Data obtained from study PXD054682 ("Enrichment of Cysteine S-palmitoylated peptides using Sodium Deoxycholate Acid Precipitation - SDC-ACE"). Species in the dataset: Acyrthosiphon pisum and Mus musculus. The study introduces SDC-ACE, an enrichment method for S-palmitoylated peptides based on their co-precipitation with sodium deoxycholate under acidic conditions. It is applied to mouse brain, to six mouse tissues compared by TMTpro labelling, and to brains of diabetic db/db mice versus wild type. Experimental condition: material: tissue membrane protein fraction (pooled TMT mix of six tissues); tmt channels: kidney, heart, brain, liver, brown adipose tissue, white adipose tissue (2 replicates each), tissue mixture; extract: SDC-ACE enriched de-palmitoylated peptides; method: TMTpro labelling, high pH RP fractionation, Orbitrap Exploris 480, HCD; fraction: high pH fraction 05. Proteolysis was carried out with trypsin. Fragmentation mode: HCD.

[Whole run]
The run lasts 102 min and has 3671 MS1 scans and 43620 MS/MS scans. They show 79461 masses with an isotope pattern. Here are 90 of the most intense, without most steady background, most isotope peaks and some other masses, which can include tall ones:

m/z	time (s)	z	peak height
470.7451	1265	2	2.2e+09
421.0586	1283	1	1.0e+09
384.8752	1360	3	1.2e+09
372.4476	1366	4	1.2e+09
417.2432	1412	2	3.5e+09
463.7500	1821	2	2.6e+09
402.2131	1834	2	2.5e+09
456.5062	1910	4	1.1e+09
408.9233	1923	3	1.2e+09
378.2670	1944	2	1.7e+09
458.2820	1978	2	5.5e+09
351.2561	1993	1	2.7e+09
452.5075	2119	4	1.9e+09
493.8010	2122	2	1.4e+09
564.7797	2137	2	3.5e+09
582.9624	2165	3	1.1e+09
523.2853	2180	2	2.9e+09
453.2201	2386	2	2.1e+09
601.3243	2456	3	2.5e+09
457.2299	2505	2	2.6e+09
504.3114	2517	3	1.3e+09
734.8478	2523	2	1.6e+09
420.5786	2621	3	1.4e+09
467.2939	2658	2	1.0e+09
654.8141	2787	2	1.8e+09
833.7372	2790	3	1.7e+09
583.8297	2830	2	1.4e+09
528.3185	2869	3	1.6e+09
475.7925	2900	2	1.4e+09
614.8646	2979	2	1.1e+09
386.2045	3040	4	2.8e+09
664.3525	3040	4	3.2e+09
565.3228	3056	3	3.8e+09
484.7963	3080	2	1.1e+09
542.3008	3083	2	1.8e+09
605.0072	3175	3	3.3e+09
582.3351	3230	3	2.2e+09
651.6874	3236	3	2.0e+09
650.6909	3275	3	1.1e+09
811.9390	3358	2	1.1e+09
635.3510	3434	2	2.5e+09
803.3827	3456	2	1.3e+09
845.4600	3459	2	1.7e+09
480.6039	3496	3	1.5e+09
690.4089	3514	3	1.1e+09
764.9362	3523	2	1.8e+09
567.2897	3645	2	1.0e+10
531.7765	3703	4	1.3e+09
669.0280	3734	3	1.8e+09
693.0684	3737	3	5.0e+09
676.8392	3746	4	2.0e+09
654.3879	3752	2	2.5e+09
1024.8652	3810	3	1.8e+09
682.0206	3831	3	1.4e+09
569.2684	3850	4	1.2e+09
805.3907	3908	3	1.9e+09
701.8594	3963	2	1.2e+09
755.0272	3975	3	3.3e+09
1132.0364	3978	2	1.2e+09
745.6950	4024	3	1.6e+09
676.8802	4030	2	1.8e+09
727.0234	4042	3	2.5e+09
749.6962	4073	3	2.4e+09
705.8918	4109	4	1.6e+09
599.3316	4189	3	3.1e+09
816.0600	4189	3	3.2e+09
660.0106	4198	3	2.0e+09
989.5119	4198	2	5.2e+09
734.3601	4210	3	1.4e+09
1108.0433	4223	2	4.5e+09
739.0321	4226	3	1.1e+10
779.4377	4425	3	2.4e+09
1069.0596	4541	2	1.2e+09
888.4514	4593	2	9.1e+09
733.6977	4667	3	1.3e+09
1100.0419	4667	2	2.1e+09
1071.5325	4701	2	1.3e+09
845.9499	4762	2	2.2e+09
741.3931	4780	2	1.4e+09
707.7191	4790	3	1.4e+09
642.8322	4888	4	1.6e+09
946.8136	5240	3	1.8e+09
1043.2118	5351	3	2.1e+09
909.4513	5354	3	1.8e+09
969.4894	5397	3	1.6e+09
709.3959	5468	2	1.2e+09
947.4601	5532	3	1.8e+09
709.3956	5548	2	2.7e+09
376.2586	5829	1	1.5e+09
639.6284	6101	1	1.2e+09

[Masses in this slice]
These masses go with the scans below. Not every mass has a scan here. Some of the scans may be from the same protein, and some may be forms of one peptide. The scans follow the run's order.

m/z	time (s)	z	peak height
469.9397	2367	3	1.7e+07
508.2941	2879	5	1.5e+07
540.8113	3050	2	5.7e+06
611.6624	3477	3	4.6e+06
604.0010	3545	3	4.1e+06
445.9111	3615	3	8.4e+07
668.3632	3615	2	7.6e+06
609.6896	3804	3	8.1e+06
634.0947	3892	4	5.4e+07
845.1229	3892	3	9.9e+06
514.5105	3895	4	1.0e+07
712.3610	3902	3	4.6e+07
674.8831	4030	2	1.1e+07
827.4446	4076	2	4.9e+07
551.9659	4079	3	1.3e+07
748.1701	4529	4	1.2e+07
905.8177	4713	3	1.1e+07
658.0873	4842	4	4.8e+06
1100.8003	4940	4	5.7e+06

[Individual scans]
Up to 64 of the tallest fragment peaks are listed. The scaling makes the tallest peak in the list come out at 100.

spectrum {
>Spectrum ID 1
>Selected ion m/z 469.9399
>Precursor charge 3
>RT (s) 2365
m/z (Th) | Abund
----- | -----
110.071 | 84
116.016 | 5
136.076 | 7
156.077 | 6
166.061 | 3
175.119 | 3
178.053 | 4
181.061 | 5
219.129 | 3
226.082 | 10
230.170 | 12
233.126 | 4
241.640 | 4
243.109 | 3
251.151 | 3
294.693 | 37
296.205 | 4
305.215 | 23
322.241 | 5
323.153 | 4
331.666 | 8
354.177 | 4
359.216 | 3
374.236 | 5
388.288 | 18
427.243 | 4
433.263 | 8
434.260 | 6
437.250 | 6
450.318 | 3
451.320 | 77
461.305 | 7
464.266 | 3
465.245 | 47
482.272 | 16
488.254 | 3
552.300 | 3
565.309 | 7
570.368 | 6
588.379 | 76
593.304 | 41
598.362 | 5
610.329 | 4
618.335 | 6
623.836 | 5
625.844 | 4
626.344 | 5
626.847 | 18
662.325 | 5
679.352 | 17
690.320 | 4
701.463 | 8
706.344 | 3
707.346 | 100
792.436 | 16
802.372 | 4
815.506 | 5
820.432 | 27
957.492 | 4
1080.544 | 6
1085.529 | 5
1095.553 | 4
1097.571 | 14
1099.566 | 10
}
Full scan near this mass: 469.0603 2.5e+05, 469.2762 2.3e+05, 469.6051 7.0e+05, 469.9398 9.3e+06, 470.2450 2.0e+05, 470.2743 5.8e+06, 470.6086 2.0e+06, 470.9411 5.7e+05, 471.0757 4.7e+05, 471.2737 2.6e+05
Candidate sequences:
- [+304.2071]-QC[+57.0215]GGIHK[+304.2071]: 75%
- [+304.2071]-C[+57.0215]QGGIHK[+304.2071]: 10%
Protein: Unknown protein (unknown, Q62488), if the peptide is right
Labelled peaks, assuming the first: 451.320 y1 | 588.379 y2 | 294.693 y2 2+ | 701.463 y3 | 815.506 y5 | 593.304 b2 | 707.346 b4 | 820.432 b5 | 957.492 b6 | 570.368 y2-H2O | 690.320 b4-NH3 | 565.309 a2 | 679.352 a4 | 792.436 a5 | 464.266 precursor-NH3 3+ | 251.151 int(IH) | 110.071 Imm-H | 305.215 cleaved tag

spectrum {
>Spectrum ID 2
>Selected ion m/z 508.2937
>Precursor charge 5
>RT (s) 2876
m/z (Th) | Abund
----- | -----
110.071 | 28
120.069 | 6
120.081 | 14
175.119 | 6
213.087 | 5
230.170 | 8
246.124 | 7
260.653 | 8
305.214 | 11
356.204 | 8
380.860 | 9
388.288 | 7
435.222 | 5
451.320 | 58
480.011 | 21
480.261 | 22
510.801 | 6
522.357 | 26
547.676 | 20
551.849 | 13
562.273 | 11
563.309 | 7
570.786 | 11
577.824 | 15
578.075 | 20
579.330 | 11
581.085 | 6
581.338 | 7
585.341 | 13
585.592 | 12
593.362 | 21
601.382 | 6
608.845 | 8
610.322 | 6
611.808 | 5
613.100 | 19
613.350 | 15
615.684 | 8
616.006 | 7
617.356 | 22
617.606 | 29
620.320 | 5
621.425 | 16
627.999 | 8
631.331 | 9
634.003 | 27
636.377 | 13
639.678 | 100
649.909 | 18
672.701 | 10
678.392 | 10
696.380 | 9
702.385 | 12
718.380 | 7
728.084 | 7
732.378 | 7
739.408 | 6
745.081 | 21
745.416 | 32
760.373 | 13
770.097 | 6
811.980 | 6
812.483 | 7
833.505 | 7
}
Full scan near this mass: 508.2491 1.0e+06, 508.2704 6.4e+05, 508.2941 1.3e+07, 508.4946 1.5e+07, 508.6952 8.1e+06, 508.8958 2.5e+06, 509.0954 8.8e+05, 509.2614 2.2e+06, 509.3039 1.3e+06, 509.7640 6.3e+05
Candidate sequences:
- AQRFQEHSRVPVIRPDVAK[+304.2071]: 99%
Protein: Propionyl-CoA carboxylase alpha chain, mitochondrial (Pcca, Q91ZA3)
Labelled peaks: 451.320 y1 | 522.357 y2 | 621.425 y3 | 833.505 y5 | 551.849 y7 2+ | 601.382 y8 2+ | 649.909 y9 2+ | 547.676 y12 3+ | 593.362 y13 3+ | 636.377 y14 3+ | 728.084 y16 3+ | 356.204 b3 | 631.331 b5 | 760.373 b6 | 570.786 b9 2+ | 380.860 b9 3+ | 620.320 b10 2+ | 718.380 b12 2+ | 639.678 b16 3+ | 672.701 b17 3+ | 696.380 b18 3+ | 562.273 b9-NH3 2+ | 611.808 b10-NH3 2+ | 732.378 a6 | 213.087 int(PD) | 678.392 int(PVIRPD) | 110.071 Imm-H | 120.081 Imm-F | 305.214 cleaved tag

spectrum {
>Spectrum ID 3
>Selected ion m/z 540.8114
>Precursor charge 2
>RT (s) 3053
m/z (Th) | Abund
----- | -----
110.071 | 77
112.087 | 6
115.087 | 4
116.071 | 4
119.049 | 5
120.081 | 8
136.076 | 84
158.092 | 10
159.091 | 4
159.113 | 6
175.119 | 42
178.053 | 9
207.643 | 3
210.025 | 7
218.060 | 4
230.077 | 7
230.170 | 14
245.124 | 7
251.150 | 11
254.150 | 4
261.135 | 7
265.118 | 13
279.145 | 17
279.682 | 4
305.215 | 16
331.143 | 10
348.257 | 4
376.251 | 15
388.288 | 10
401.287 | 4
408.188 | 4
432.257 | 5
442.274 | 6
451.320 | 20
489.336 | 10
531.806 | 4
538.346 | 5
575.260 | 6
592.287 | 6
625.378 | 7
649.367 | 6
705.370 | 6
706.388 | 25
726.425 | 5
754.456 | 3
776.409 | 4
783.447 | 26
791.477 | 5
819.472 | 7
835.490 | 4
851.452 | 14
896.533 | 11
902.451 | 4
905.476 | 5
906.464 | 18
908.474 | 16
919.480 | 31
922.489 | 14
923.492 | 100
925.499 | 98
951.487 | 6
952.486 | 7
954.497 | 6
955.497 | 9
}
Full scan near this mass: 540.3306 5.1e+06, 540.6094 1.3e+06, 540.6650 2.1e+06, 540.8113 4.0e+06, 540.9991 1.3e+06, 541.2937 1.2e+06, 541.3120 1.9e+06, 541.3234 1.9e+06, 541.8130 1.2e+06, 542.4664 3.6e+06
Candidate sequences:
- [+304.2071]-AIC[+57.0215]GLSR: 85%
- [+304.2071]-AIC[+57.0215]GISR: 15%
Protein: Lysosomal-trafficking regulator (Lyst, P97412) (or a close relative)
Labelled peaks, assuming the first: 175.119 y1 | 432.257 y4 | 592.287 y5 | 705.370 y6 | 376.251 b1 | 489.336 b2 | 649.367 b3 | 706.388 b4 | 819.472 b5 | 158.092 y1-NH3 | 245.124 y2-NH3 | 575.260 y5-NH3 | 348.257 a1 | 791.477 a5 | 531.806 precursor-H2O 2+ | 112.087 Imm-R-NH3 | 305.215 cleaved tag

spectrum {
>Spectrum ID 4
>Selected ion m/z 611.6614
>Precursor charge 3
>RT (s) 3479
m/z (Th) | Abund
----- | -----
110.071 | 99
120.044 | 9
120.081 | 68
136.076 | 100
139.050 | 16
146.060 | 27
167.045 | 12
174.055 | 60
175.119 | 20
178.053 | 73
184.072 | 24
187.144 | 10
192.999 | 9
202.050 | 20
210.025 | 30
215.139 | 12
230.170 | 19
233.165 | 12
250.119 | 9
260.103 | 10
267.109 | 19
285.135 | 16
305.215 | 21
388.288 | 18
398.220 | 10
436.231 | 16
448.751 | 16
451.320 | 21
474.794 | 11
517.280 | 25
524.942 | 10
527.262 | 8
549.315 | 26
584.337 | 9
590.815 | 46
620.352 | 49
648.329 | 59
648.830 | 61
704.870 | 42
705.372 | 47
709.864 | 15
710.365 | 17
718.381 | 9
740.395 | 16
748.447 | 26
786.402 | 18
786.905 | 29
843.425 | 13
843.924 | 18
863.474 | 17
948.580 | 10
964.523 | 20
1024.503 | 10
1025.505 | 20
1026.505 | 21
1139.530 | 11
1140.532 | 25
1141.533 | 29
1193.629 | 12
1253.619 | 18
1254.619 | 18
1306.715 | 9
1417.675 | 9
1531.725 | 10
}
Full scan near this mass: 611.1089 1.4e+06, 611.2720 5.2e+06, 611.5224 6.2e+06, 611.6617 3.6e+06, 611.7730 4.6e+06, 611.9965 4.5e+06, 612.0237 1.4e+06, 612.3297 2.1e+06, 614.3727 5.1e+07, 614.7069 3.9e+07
Candidate sequences: unknown

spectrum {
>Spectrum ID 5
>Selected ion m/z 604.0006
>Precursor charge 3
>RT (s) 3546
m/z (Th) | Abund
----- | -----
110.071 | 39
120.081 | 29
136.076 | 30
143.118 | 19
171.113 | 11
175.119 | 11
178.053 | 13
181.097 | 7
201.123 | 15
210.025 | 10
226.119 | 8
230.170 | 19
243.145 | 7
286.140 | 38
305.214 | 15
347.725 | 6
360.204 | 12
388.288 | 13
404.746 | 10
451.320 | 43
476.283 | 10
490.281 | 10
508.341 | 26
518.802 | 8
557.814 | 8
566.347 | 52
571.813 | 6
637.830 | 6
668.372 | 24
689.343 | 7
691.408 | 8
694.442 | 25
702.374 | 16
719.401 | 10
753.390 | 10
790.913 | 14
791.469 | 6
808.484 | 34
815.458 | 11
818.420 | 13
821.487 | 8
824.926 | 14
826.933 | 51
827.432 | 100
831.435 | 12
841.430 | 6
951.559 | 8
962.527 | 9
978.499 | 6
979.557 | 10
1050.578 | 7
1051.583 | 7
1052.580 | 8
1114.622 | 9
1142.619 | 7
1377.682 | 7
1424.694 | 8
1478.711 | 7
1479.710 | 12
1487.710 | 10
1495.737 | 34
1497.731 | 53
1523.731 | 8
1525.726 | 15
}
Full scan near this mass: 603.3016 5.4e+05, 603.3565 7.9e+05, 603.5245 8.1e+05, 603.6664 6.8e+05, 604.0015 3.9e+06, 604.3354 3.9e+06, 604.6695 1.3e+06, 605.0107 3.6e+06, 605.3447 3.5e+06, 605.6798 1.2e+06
Candidate sequences:
- [+304.2071]-REEIFYC[+57.0215]GK[+304.2071]: 99%
Protein: Aldo-keto reductase family 1 member D1 (Akr1d1, Q8VCX1)
Labelled peaks: 451.320 y1 | 508.341 y2 | 668.372 y3 | 831.435 y4 | 978.499 y5 | 719.401 b3 | 360.204 b3 2+ | 979.557 b5 | 490.281 b5 2+ | 1142.619 b6 | 571.813 b6 2+ | 702.374 b3-NH3 | 815.458 b4-NH3 | 962.527 b5-NH3 | 691.408 a3 | 951.559 a5 | 1114.622 a6 | 120.081 Imm-F | 136.076 Imm-Y | 305.214 cleaved tag

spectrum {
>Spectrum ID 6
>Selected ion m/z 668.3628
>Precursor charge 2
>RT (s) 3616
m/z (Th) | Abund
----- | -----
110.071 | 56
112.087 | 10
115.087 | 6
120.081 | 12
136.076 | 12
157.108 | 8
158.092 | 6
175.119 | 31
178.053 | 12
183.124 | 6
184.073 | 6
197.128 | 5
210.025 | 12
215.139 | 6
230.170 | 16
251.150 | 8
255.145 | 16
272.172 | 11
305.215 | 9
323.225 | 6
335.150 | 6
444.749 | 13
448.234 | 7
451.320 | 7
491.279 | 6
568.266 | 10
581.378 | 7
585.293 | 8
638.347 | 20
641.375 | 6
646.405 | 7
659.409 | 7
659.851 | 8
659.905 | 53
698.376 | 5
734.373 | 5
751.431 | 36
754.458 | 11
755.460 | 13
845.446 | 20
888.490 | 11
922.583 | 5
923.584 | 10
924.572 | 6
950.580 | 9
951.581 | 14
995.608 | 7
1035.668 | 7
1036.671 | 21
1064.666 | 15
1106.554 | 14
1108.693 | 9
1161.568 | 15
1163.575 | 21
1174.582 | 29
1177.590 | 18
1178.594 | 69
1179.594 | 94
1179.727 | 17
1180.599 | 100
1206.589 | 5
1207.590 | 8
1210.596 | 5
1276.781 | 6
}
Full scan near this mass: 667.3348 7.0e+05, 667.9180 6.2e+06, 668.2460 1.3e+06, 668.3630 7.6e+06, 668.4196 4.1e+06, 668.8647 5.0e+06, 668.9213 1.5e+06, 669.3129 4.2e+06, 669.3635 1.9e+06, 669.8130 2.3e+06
Candidate sequences:
- [+304.2071]-GEFLHLC[+57.0215]R: 99%
Protein: THO complex subunit 2 (Thoc2, B1AZI6)
Labelled peaks: 175.119 y1 | 335.150 y2 | 448.234 y3 | 585.293 y4 | 698.376 y5 | 845.446 y6 | 491.279 b2 | 638.347 b3 | 751.431 b4 | 888.490 b5 | 444.749 b5 2+ | 157.108 y1-H2O | 158.092 y1-NH3 | 568.266 y4-NH3 | 659.851 precursor-NH3 2+ | 110.071 Imm-H | 112.087 Imm-R-NH3 | 120.081 Imm-F | 305.215 cleaved tag

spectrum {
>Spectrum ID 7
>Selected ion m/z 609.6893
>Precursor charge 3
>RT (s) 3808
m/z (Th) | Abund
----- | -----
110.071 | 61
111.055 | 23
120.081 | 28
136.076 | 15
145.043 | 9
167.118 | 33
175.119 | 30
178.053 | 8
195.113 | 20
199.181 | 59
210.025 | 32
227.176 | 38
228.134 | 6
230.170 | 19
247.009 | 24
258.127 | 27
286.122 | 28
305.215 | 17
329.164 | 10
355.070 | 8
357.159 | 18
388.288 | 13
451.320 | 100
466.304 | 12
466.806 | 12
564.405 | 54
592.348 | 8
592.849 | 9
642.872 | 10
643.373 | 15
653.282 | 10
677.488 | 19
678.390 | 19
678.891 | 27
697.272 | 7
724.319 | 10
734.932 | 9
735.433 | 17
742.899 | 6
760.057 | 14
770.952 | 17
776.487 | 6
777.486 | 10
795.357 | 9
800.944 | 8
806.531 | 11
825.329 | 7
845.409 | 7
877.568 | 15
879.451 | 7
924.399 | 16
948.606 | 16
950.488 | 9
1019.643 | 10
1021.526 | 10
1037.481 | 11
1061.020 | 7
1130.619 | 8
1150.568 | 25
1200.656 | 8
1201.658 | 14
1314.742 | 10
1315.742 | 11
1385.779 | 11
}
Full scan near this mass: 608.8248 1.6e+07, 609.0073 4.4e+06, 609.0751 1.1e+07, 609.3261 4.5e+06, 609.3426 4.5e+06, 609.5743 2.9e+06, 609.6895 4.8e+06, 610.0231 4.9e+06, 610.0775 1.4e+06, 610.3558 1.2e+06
Candidate sequences:
- ILVQGC[+57.0215]HAAAELIK[+304.2071]: 99%
Protein: Beta-2-syntrophin (Sntb2, Q61235)
Labelled peaks: 451.320 y1 | 564.405 y2 | 677.488 y3 | 806.531 y4 | 877.568 y5 | 948.606 y6 | 1019.643 y7 | 800.944 y12 2+ | 227.176 b2 | 879.451 b8 | 950.488 b9 | 1021.526 b10 | 1150.568 b11 | 742.899 y11-NH3 2+ | 199.181 a2 | 110.071 Imm-H | 305.215 cleaved tag

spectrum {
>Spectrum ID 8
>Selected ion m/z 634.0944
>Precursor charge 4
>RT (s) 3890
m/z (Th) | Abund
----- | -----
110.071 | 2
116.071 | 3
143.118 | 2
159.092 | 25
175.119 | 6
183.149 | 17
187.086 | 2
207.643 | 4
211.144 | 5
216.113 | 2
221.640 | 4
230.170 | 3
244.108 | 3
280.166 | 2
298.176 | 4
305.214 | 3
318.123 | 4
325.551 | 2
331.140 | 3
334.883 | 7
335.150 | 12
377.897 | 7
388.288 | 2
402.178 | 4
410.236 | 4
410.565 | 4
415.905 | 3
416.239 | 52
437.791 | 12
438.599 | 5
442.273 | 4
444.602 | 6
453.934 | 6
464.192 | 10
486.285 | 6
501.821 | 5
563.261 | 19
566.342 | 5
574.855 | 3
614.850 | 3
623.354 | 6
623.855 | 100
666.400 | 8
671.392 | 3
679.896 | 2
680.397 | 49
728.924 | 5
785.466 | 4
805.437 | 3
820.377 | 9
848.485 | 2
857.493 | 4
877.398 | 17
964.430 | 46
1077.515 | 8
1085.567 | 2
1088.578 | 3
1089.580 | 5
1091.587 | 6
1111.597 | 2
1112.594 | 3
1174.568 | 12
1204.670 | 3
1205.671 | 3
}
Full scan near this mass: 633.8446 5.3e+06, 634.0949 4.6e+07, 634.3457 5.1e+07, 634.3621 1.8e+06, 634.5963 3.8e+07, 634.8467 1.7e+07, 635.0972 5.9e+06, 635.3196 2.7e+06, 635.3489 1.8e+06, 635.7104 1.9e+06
Candidate sequences:
- [+304.2071]-HK[+304.2071]QEDIPISGWAVEC[+57.0215]R: 99%
Protein: Propionyl-CoA carboxylase alpha chain, mitochondrial (Pcca, Q91ZA3)
Labelled peaks: 175.119 y1 | 335.150 y2 | 464.192 y3 | 563.261 y4 | 820.377 y6 | 877.398 y7 | 964.430 y8 | 1077.515 y9 | 1174.568 y10 | 442.273 b1 | 221.640 b1 2+ | 437.791 b2 2+ | 501.821 b3 2+ | 334.883 b3 3+ | 566.342 b4 2+ | 377.897 b4 3+ | 623.855 b5 2+ | 416.239 b5 3+ | 680.397 b6 2+ | 453.934 b6 3+ | 728.924 b7 2+ | 486.285 b7 3+ | 785.466 b8 2+ | 857.493 b10 2+ | 318.123 y2-NH3 | 402.178 y6-NH3 2+ | 614.850 b5-H2O 2+ | 671.392 b6-H2O 2+ | 848.485 b10-H2O 2+ | 1091.587 b14-NH3 2+ | 183.149 int(IP-CO) | 211.144 int(IP) | 216.113 int(GW-CO) | 244.108 int(GW) | 280.166 int(PIS-H2O) | 298.176 int(PIS) | 331.140 int(SGW) | 805.437 int(K[+304.2071]QED) | 110.071 Imm-H | 159.092 Imm-W | 305.214 cleaved tag

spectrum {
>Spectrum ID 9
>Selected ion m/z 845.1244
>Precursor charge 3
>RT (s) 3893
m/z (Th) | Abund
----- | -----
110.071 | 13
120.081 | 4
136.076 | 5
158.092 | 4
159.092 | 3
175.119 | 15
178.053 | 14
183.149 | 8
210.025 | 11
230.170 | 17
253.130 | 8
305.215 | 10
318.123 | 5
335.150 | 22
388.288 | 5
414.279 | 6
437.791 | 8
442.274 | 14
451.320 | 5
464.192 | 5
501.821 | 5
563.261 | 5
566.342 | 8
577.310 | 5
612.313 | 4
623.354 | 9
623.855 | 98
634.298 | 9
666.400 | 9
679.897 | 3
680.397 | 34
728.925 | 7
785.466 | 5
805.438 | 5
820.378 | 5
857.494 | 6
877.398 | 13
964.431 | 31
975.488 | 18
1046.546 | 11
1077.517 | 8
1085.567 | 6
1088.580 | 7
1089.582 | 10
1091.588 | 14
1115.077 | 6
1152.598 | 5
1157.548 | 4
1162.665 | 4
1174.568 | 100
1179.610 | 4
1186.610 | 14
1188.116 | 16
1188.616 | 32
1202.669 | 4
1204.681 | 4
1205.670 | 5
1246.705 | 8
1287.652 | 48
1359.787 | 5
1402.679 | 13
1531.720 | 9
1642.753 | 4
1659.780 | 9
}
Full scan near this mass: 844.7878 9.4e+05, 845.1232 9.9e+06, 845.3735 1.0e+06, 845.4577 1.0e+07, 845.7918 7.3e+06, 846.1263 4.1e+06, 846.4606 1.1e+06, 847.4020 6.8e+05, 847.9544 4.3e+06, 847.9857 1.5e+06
Same neutral mass as scan 8, at another charge and at about the same time. Recurring here: that scan's y2, y3, y4, y6, y7, y8, y9 and y10.
Candidate sequences:
- [+304.2071]-HK[+304.2071]QEDIPISGWAVEC[+57.0215]R: 99%
Protein: Propionyl-CoA carboxylase alpha chain, mitochondrial (Pcca, Q91ZA3)
Labelled peaks: 175.119 y1 | 335.150 y2 | 464.192 y3 | 563.261 y4 | 634.298 y5 | 820.378 y6 | 877.398 y7 | 964.431 y8 | 1077.517 y9 | 1174.568 y10 | 1287.652 y11 | 1402.679 y12 | 1531.720 y13 | 1659.780 y14 | 1046.546 y15 2+ | 442.274 b1 | 437.791 b2 2+ | 501.821 b3 2+ | 566.342 b4 2+ | 1246.705 b5 | 623.855 b5 2+ | 1359.787 b6 | 680.397 b6 2+ | 728.925 b7 2+ | 785.466 b8 2+ | 857.494 b10 2+ | 158.092 y1-NH3 | 318.123 y2-NH3 | 1157.548 y10-NH3 | 1642.753 y14-NH3 | 1091.588 b14-NH3 2+ | 414.279 a1 | 612.313 int(PISGWA) | 805.438 int(K[+304.2071]QED) | 110.071 Imm-H | 159.092 Imm-W | 305.215 cleaved tag

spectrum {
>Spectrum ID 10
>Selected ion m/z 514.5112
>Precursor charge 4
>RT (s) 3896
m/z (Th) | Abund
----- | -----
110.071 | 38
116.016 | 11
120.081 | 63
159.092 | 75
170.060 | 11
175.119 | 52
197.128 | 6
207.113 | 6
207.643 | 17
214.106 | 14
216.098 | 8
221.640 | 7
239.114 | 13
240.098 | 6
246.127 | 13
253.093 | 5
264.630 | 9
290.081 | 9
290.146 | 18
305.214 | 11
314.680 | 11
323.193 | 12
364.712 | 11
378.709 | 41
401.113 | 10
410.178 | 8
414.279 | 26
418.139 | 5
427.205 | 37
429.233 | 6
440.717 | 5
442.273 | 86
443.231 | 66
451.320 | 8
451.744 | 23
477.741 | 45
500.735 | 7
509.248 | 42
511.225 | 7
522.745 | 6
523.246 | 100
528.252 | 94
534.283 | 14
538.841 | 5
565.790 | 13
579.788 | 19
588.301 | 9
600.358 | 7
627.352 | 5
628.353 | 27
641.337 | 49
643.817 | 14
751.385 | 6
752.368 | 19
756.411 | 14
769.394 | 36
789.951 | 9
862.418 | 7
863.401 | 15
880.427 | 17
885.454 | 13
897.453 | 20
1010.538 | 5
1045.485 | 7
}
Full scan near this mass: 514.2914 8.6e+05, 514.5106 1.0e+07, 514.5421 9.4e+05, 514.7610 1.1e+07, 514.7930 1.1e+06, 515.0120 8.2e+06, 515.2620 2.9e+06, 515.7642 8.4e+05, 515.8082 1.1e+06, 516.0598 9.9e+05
Candidate sequences:
- [+304.2071]-HWQEC[+57.0215]IQQLTHDR: 99%
Protein: Lysosomal-trafficking regulator (Lyst, P97412)
Labelled peaks: 175.119 y1 | 290.146 y2 | 427.205 y3 | 214.106 y3 2+ | 528.252 y4 | 264.630 y4 2+ | 641.337 y5 | 769.394 y6 | 897.453 y7 | 1010.538 y8 | 442.273 b1 | 221.640 b1 2+ | 628.353 b2 | 314.680 b2 2+ | 756.411 b3 | 378.709 b3 2+ | 885.454 b4 | 443.231 b4 2+ | 1045.485 b5 | 523.246 b5 2+ | 579.788 b6 2+ | 643.817 b7 2+ | 410.178 y3-NH3 | 511.225 y4-NH3 | 751.385 y6-H2O | 752.368 y6-NH3 | 880.427 y7-NH3 | 440.717 y7-NH3 2+ | 414.279 a1 | 600.358 a2 | 239.114 int(TH) | 253.093 int(HD) | 290.081 int(EC[+57.0215]) | 418.139 int(QEC[+57.0215]) | 110.071 Imm-H | 159.092 Imm-W | 305.214 cleaved tag

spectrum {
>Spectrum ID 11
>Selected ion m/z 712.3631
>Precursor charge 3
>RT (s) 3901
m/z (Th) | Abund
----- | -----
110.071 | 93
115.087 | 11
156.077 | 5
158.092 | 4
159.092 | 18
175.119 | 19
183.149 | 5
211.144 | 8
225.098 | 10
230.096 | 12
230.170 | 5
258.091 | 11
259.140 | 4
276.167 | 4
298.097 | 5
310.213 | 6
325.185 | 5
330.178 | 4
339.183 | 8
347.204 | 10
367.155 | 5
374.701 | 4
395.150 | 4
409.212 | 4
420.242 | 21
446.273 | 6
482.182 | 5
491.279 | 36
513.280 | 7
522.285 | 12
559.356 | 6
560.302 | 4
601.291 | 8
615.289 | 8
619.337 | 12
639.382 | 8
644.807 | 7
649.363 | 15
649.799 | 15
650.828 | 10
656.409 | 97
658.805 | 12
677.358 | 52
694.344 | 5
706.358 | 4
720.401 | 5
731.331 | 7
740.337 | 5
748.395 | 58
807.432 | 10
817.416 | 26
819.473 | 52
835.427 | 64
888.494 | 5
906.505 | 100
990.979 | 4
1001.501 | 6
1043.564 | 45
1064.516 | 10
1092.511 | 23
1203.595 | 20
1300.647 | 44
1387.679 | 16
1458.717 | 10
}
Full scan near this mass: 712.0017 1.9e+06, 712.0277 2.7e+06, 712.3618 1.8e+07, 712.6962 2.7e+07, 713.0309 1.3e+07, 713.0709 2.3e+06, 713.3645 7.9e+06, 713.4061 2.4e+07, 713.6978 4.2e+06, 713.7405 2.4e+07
Candidate sequences:
- [+304.2071]-DAWASPC[+57.0215]HSYPLVATR: 99%
Protein: Beta-2-syntrophin (Sntb2, Q61235)
Labelled peaks: 175.119 y1 | 276.167 y2 | 347.204 y3 | 446.273 y4 | 559.356 y5 | 656.409 y6 | 819.473 y7 | 906.505 y8 | 1043.564 y9 | 522.285 y9 2+ | 1203.595 y10 | 1300.647 y11 | 650.828 y11 2+ | 1387.679 y12 | 694.344 y12 2+ | 1458.717 y13 | 420.242 b1 | 491.279 b2 | 677.358 b3 | 748.395 b4 | 835.427 b5 | 1092.511 b7 | 615.289 b8 2+ | 658.805 b9 2+ | 740.337 b10 2+ | 158.092 y1-NH3 | 259.140 y2-NH3 | 330.178 y3-NH3 | 639.382 y6-NH3 | 888.494 y8-H2O | 513.280 y9-H2O 2+ | 817.416 b5-H2O | 649.799 b9-H2O 2+ | 731.331 b10-H2O 2+ | 649.363 a3 | 720.401 a4 | 807.432 a5 | 1064.516 a7 | 706.358 precursor-H2O 3+ | 183.149 int(PL-CO) | 211.144 int(PL) | 225.098 int(HS) | 230.096 int(PC[+57.0215]-CO) | 258.091 int(PC[+57.0215]) | 298.097 int(C[+57.0215]H) | 310.213 int(PLV) | 395.150 int(PC[+57.0215]H) | 482.182 int(SPC[+57.0215]H) | 110.071 Imm-H | 159.092 Imm-W

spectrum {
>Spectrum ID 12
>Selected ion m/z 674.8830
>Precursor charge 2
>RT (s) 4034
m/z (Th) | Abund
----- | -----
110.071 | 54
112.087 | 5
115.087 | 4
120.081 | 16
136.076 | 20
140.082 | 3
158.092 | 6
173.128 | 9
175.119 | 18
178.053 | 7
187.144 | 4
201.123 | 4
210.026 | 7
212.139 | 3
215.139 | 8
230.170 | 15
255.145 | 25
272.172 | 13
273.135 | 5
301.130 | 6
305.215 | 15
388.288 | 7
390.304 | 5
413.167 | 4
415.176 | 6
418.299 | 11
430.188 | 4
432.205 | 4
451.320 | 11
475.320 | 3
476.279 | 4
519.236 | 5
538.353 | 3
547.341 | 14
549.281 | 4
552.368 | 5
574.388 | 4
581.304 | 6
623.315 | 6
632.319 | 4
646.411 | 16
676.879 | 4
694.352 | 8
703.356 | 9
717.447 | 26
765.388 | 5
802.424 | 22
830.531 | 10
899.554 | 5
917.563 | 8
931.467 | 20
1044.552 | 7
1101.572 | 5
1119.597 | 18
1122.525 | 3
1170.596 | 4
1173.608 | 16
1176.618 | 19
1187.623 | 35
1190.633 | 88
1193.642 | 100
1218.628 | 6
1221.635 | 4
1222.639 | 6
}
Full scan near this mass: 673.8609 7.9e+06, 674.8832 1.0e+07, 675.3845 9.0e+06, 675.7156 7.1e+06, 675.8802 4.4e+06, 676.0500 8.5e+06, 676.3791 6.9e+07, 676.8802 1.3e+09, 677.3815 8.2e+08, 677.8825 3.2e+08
Candidate sequences:
- [+304.2071]-LEVALSC[+57.0215]PR: 99%
Protein: Fas-activated serine/threonine kinase (Fastk, Q9JIX9)
Labelled peaks: 175.119 y1 | 272.172 y2 | 432.205 y3 | 519.236 y4 | 632.319 y5 | 703.356 y6 | 802.424 y7 | 931.467 y8 | 418.299 b1 | 547.341 b2 | 646.411 b3 | 717.447 b4 | 830.531 b5 | 917.563 b6 | 158.092 y1-NH3 | 255.145 y2-NH3 | 415.176 y3-NH3 | 899.554 b6-H2O | 390.304 a1 | 112.087 Imm-R-NH3 | 305.215 cleaved tag

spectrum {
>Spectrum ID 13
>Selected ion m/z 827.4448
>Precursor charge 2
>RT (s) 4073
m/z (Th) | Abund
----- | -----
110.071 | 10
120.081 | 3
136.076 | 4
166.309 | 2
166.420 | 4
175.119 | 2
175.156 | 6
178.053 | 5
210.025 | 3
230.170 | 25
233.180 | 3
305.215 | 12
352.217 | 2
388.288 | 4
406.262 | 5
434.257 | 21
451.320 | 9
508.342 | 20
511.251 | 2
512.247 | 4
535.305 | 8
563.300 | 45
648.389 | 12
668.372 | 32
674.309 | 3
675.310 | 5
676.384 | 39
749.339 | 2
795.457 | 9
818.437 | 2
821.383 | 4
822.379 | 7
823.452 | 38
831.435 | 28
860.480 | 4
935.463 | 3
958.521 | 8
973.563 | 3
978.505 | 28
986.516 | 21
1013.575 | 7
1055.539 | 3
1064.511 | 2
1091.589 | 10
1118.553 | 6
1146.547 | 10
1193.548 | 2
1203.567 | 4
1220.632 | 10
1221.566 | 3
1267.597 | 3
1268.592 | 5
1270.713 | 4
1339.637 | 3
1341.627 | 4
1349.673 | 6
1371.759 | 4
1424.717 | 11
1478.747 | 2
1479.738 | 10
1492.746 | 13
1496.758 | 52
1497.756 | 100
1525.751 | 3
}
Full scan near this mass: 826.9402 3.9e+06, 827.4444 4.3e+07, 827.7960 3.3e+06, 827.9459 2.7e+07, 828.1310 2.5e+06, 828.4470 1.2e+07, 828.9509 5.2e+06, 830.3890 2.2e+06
Against scan 5, this peptide measures about 156.10 Da lighter. Recurring here: scan 5's y1, y2, y3, y4 and y5. Moved by the same mass: scan 5's b3 to 563.300 (b2 here), b5 to 823.452 (b4 here), b6 to 986.516 (b5 here).
Candidate sequences:
- [+304.2071]-EEIFYC[+57.0215]GK[+304.2071]: 99%
Protein: Aldo-keto reductase family 1 member D1 (Akr1d1, Q8VCX1)
Labelled peaks: 451.320 y1 | 508.342 y2 | 668.372 y3 | 831.435 y4 | 978.505 y5 | 1091.589 y6 | 1220.632 y7 | 434.257 b1 | 563.300 b2 | 676.384 b3 | 823.452 b4 | 986.516 b5 | 1146.547 b6 | 1203.567 b7 | 406.262 a1 | 535.305 a2 | 648.389 a3 | 795.457 a4 | 958.521 a5 | 1118.553 a6 | 818.437 precursor-H2O 2+ | 120.081 Imm-F | 136.076 Imm-Y | 305.215 cleaved tag
Another precursor seems to contribute: [+304.2071]-VQQAELHTGSLPQIQSTALR, 3+, precursor 827.80. Ions: 175.119 y1 | 860.480 b5 | 973.563 b6 | 1013.575 y9 | 1270.713 y12 | 1371.759 y13

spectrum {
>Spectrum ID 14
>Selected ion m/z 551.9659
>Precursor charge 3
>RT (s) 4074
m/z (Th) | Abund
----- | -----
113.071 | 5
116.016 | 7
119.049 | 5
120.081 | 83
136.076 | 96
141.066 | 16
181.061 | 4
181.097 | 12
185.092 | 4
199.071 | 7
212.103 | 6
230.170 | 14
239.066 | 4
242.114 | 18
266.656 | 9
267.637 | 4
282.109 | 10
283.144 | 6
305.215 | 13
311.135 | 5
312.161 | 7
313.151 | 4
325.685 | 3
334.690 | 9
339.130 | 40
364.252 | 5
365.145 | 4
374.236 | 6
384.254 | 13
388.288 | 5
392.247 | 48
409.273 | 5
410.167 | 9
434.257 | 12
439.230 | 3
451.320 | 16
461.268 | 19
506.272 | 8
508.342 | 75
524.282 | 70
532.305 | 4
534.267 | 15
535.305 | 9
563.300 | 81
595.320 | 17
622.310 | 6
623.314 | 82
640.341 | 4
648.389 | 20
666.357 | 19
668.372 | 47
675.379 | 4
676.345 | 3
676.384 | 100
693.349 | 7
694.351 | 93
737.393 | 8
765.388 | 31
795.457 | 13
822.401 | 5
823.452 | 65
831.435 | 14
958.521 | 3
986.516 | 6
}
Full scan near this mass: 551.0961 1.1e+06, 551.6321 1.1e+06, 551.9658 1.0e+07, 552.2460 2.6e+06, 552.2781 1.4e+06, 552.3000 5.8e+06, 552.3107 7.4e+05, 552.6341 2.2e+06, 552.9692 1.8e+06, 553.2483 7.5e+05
The same neutral mass as scan 13, in a different charge state and at about the same time. The peaks in common include that scan's b2, b3, b4, b5, y1, y2, y3 and y4.
Candidate sequences:
- [+304.2071]-EEIFYC[+57.0215]GK[+304.2071]: 99%
Protein: Aldo-keto reductase family 1 member D1 (Akr1d1, Q8VCX1)
Labelled peaks: 451.320 y1 | 508.342 y2 | 668.372 y3 | 334.690 y3 2+ | 831.435 y4 | 434.257 b1 | 563.300 b2 | 676.384 b3 | 823.452 b4 | 986.516 b5 | 535.305 a2 | 648.389 a3 | 795.457 a4 | 958.521 a5 | 120.081 Imm-F | 136.076 Imm-Y | 305.215 cleaved tag

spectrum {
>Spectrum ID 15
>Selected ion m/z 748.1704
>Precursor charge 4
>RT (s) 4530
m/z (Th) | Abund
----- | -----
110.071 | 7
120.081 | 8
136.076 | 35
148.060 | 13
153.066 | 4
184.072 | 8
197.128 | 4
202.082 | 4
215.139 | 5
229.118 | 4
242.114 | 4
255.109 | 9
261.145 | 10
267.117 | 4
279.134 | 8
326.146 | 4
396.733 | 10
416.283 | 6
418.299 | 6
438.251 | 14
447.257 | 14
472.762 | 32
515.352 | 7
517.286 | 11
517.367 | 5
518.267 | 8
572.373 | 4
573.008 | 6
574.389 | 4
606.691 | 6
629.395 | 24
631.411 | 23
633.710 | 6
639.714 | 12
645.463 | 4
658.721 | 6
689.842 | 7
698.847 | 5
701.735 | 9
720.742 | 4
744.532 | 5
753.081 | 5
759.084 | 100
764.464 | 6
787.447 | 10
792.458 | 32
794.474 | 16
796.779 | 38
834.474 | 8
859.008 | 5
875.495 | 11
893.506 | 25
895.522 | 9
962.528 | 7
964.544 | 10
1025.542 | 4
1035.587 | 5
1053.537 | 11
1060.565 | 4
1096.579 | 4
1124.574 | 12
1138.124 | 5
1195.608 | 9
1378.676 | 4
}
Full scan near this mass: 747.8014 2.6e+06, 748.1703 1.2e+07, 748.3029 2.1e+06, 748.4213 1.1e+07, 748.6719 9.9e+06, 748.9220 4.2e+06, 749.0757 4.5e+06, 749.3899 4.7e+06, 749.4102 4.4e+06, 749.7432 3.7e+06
Candidate sequences:
- VK[+304.2071]LVHC[+57.0215]K[+304.2071]AGDTVGEGDLLVELE: 99%
Protein: Propionyl-CoA carboxylase alpha chain, mitochondrial (Pcca, Q91ZA3)
Labelled peaks: 148.060 y1 | 261.145 y2 | 645.463 b3 | 744.532 b4 | 859.008 b10 2+ | 573.008 b10 3+ | 606.691 b11 3+ | 639.714 b12 3+ | 658.721 b13 3+ | 701.735 b14 3+ | 720.742 b15 3+ | 1138.124 b16 2+ | 759.084 b16 3+ | 796.779 b17 3+ | 834.474 b18 3+ | 515.352 b2-NH3 | 764.464 b8-NH3 2+ | 110.071 Imm-H

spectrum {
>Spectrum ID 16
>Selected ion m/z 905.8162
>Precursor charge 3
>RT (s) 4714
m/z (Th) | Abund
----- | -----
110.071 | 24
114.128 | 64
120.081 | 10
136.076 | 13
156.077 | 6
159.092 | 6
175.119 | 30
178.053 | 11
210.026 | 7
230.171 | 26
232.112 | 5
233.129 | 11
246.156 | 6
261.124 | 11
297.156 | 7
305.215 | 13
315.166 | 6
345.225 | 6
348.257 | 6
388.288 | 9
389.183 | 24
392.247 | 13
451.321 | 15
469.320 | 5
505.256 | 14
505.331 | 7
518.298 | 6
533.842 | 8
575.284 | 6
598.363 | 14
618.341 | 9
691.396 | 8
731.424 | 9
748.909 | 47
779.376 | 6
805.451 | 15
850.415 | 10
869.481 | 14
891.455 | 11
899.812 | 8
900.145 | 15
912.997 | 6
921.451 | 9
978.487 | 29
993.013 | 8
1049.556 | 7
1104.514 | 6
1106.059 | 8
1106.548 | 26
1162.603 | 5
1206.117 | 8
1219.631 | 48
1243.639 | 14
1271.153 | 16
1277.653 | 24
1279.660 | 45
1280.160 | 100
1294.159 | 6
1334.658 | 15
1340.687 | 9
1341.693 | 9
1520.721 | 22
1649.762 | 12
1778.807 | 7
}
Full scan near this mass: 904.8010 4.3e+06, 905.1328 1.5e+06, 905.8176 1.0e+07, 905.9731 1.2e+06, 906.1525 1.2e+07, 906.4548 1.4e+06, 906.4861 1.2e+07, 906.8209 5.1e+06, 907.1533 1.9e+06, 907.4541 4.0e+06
Candidate sequences:
- [+304.2071]-SIK[+304.2071]EEGEDLQSC[+57.0215]LIC[+57.0215]VAR: 99%
Protein: Nuclear receptor coactivator 2 (Ncoa2, Q61026)
Labelled peaks: 175.119 y1 | 246.156 y2 | 345.225 y3 | 505.256 y4 | 618.341 y5 | 731.424 y6 | 891.455 y7 | 978.487 y8 | 1106.548 y9 | 1219.631 y10 | 1334.658 y11 | 1520.721 y13 | 1649.762 y14 | 1778.807 y15 | 1106.059 y16 2+ | 1162.603 y17 2+ | 392.247 b1 | 505.331 b2 | 469.320 b3 2+ | 533.842 b4 2+ | 598.363 b5 2+ | 691.396 b7 2+ | 748.909 b8 2+ | 805.451 b9 2+ | 869.481 b10 2+ | 912.997 b11 2+ | 993.013 b12 2+ | 1049.556 b13 2+ | 899.812 precursor-H2O 3+ | 900.145 precursor-NH3 3+ | 305.215 cleaved tag

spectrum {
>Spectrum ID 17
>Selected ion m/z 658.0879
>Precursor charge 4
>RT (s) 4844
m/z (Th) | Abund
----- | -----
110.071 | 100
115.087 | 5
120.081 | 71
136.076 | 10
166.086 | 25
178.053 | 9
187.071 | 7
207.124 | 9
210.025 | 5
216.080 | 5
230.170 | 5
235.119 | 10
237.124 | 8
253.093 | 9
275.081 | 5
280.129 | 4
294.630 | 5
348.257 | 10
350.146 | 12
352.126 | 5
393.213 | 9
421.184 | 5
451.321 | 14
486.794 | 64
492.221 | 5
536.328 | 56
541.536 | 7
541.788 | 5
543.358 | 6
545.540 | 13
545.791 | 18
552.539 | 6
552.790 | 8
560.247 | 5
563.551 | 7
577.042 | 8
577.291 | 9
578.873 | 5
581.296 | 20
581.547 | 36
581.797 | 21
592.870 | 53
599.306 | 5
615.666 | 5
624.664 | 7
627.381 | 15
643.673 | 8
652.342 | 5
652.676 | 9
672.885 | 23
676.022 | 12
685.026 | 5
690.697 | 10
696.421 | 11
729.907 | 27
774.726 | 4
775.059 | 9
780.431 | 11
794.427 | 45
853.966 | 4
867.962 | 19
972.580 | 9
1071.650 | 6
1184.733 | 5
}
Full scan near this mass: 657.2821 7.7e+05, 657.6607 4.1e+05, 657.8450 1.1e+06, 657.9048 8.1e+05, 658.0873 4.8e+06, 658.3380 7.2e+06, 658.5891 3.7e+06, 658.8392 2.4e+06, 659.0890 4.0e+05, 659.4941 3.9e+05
Candidate sequences:
- [+304.2071]-RVPSIDVLC[+57.0215]NEFHTPHDAAF: 99%
Protein: THO complex subunit 2 (Thoc2, B1AZI6)
Labelled peaks: 166.086 y1 | 237.124 y2 | 560.247 y5 | 972.580 b6 | 486.794 b6 2+ | 1071.650 b7 | 536.328 b7 2+ | 1184.733 b8 | 592.870 b8 2+ | 672.885 b9 2+ | 729.907 b10 2+ | 794.427 b11 2+ | 867.962 b12 2+ | 624.664 b13 3+ | 690.697 b15 3+ | 774.726 b17 3+ | 543.358 b2-NH3 | 187.071 int(DA) | 207.124 int(PH-CO) | 235.119 int(PH) | 253.093 int(HD) | 275.081 int(C[+57.0215]N) | 350.146 int(PHD) | 421.184 int(PHDA) | 492.221 int(PHDAA) | 110.071 Imm-H | 120.081 Imm-F | 775.059 b17 3+ 13C

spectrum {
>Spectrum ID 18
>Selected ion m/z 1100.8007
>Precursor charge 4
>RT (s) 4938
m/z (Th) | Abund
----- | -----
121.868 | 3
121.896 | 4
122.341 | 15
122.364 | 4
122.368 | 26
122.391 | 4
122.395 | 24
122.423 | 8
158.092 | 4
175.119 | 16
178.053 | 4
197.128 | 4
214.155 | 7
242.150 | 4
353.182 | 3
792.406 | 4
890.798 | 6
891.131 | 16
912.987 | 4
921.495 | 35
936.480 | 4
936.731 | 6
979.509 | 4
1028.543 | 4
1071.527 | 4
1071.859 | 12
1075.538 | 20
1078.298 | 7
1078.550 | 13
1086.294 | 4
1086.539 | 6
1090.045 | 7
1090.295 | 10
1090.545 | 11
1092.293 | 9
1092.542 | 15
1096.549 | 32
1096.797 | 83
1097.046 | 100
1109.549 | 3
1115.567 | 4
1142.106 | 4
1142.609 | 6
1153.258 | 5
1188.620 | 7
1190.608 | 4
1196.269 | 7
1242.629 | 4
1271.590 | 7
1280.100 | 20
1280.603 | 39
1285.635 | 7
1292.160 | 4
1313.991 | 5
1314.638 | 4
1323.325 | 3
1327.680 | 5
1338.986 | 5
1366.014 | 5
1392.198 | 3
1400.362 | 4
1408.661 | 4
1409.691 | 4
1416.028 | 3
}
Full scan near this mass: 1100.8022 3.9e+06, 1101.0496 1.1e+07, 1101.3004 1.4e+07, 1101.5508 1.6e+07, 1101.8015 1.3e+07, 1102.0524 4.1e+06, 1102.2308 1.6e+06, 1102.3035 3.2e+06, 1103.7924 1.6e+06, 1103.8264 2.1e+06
Candidate sequences: no reliable match

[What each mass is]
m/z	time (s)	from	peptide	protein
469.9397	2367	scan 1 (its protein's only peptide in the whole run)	[+304.2071]-QC[+57.0215]GGIHK[+304.2071] (uncertain)	unknown, if the peptide is right (rests on one peptide)
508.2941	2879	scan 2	AQRFQEHSRVPVIRPDVAK[+304.2071]	Pcca
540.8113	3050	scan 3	[+304.2071]-AIC[+57.0215]GLSR	Lyst (or a close relative)
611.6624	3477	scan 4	no label	-
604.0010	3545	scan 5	[+304.2071]-REEIFYC[+57.0215]GK[+304.2071]	Akr1d1
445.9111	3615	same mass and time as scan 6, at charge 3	[+304.2071]-GEFLHLC[+57.0215]R	Thoc2
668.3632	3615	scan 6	[+304.2071]-GEFLHLC[+57.0215]R	Thoc2
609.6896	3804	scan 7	ILVQGC[+57.0215]HAAAELIK[+304.2071]	Sntb2
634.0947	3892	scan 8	[+304.2071]-HK[+304.2071]QEDIPISGWAVEC[+57.0215]R	Pcca
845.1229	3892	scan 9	[+304.2071]-HK[+304.2071]QEDIPISGWAVEC[+57.0215]R	Pcca
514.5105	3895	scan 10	[+304.2071]-HWQEC[+57.0215]IQQLTHDR	Lyst
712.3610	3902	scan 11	[+304.2071]-DAWASPC[+57.0215]HSYPLVATR	Sntb2
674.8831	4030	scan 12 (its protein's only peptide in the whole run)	[+304.2071]-LEVALSC[+57.0215]PR	Fastk (rests on one peptide)
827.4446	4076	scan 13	[+304.2071]-EEIFYC[+57.0215]GK[+304.2071]	Akr1d1
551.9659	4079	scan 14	[+304.2071]-EEIFYC[+57.0215]GK[+304.2071]	Akr1d1
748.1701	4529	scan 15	VK[+304.2071]LVHC[+57.0215]K[+304.2071]AGDTVGEGDLLVELE	Pcca
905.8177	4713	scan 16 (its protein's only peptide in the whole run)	[+304.2071]-SIK[+304.2071]EEGEDLQSC[+57.0215]LIC[+57.0215]VAR	Ncoa2 (rests on one peptide)
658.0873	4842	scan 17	[+304.2071]-RVPSIDVLC[+57.0215]NEFHTPHDAAF	Thoc2
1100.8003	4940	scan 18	no label	-

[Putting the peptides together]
- Scans 2, 8, 9 and 15: 3 peptides of Propionyl-CoA carboxylase alpha chain, mitochondrial (Pcca, Q91ZA3). These scans cover residues 380-395, 536-554 and 703-724 of its 724 residues.
- Scans 3 and 10: 2 peptides of Lysosomal-trafficking regulator (Lyst, P97412). These scans cover residues 2909-2921 and 3490-3496 of its 3788 residues. 1 of the peptides could also come from a close relative.
- Scans 5, 13 and 14: 2 peptides of Aldo-keto reductase family 1 member D1 (Akr1d1, Q8VCX1). These scans cover residues 78-86 of its 325 residues.
- Scans 6 and 17: 2 peptides of THO complex subunit 2 (Thoc2, B1AZI6). These scans cover residues 22-29 and 796-815 of its 1594 residues.
- Scans 7 and 11: 2 peptides of Beta-2-syntrophin (Sntb2, Q61235). These scans cover residues 348-363 and 411-424 of its 520 residues.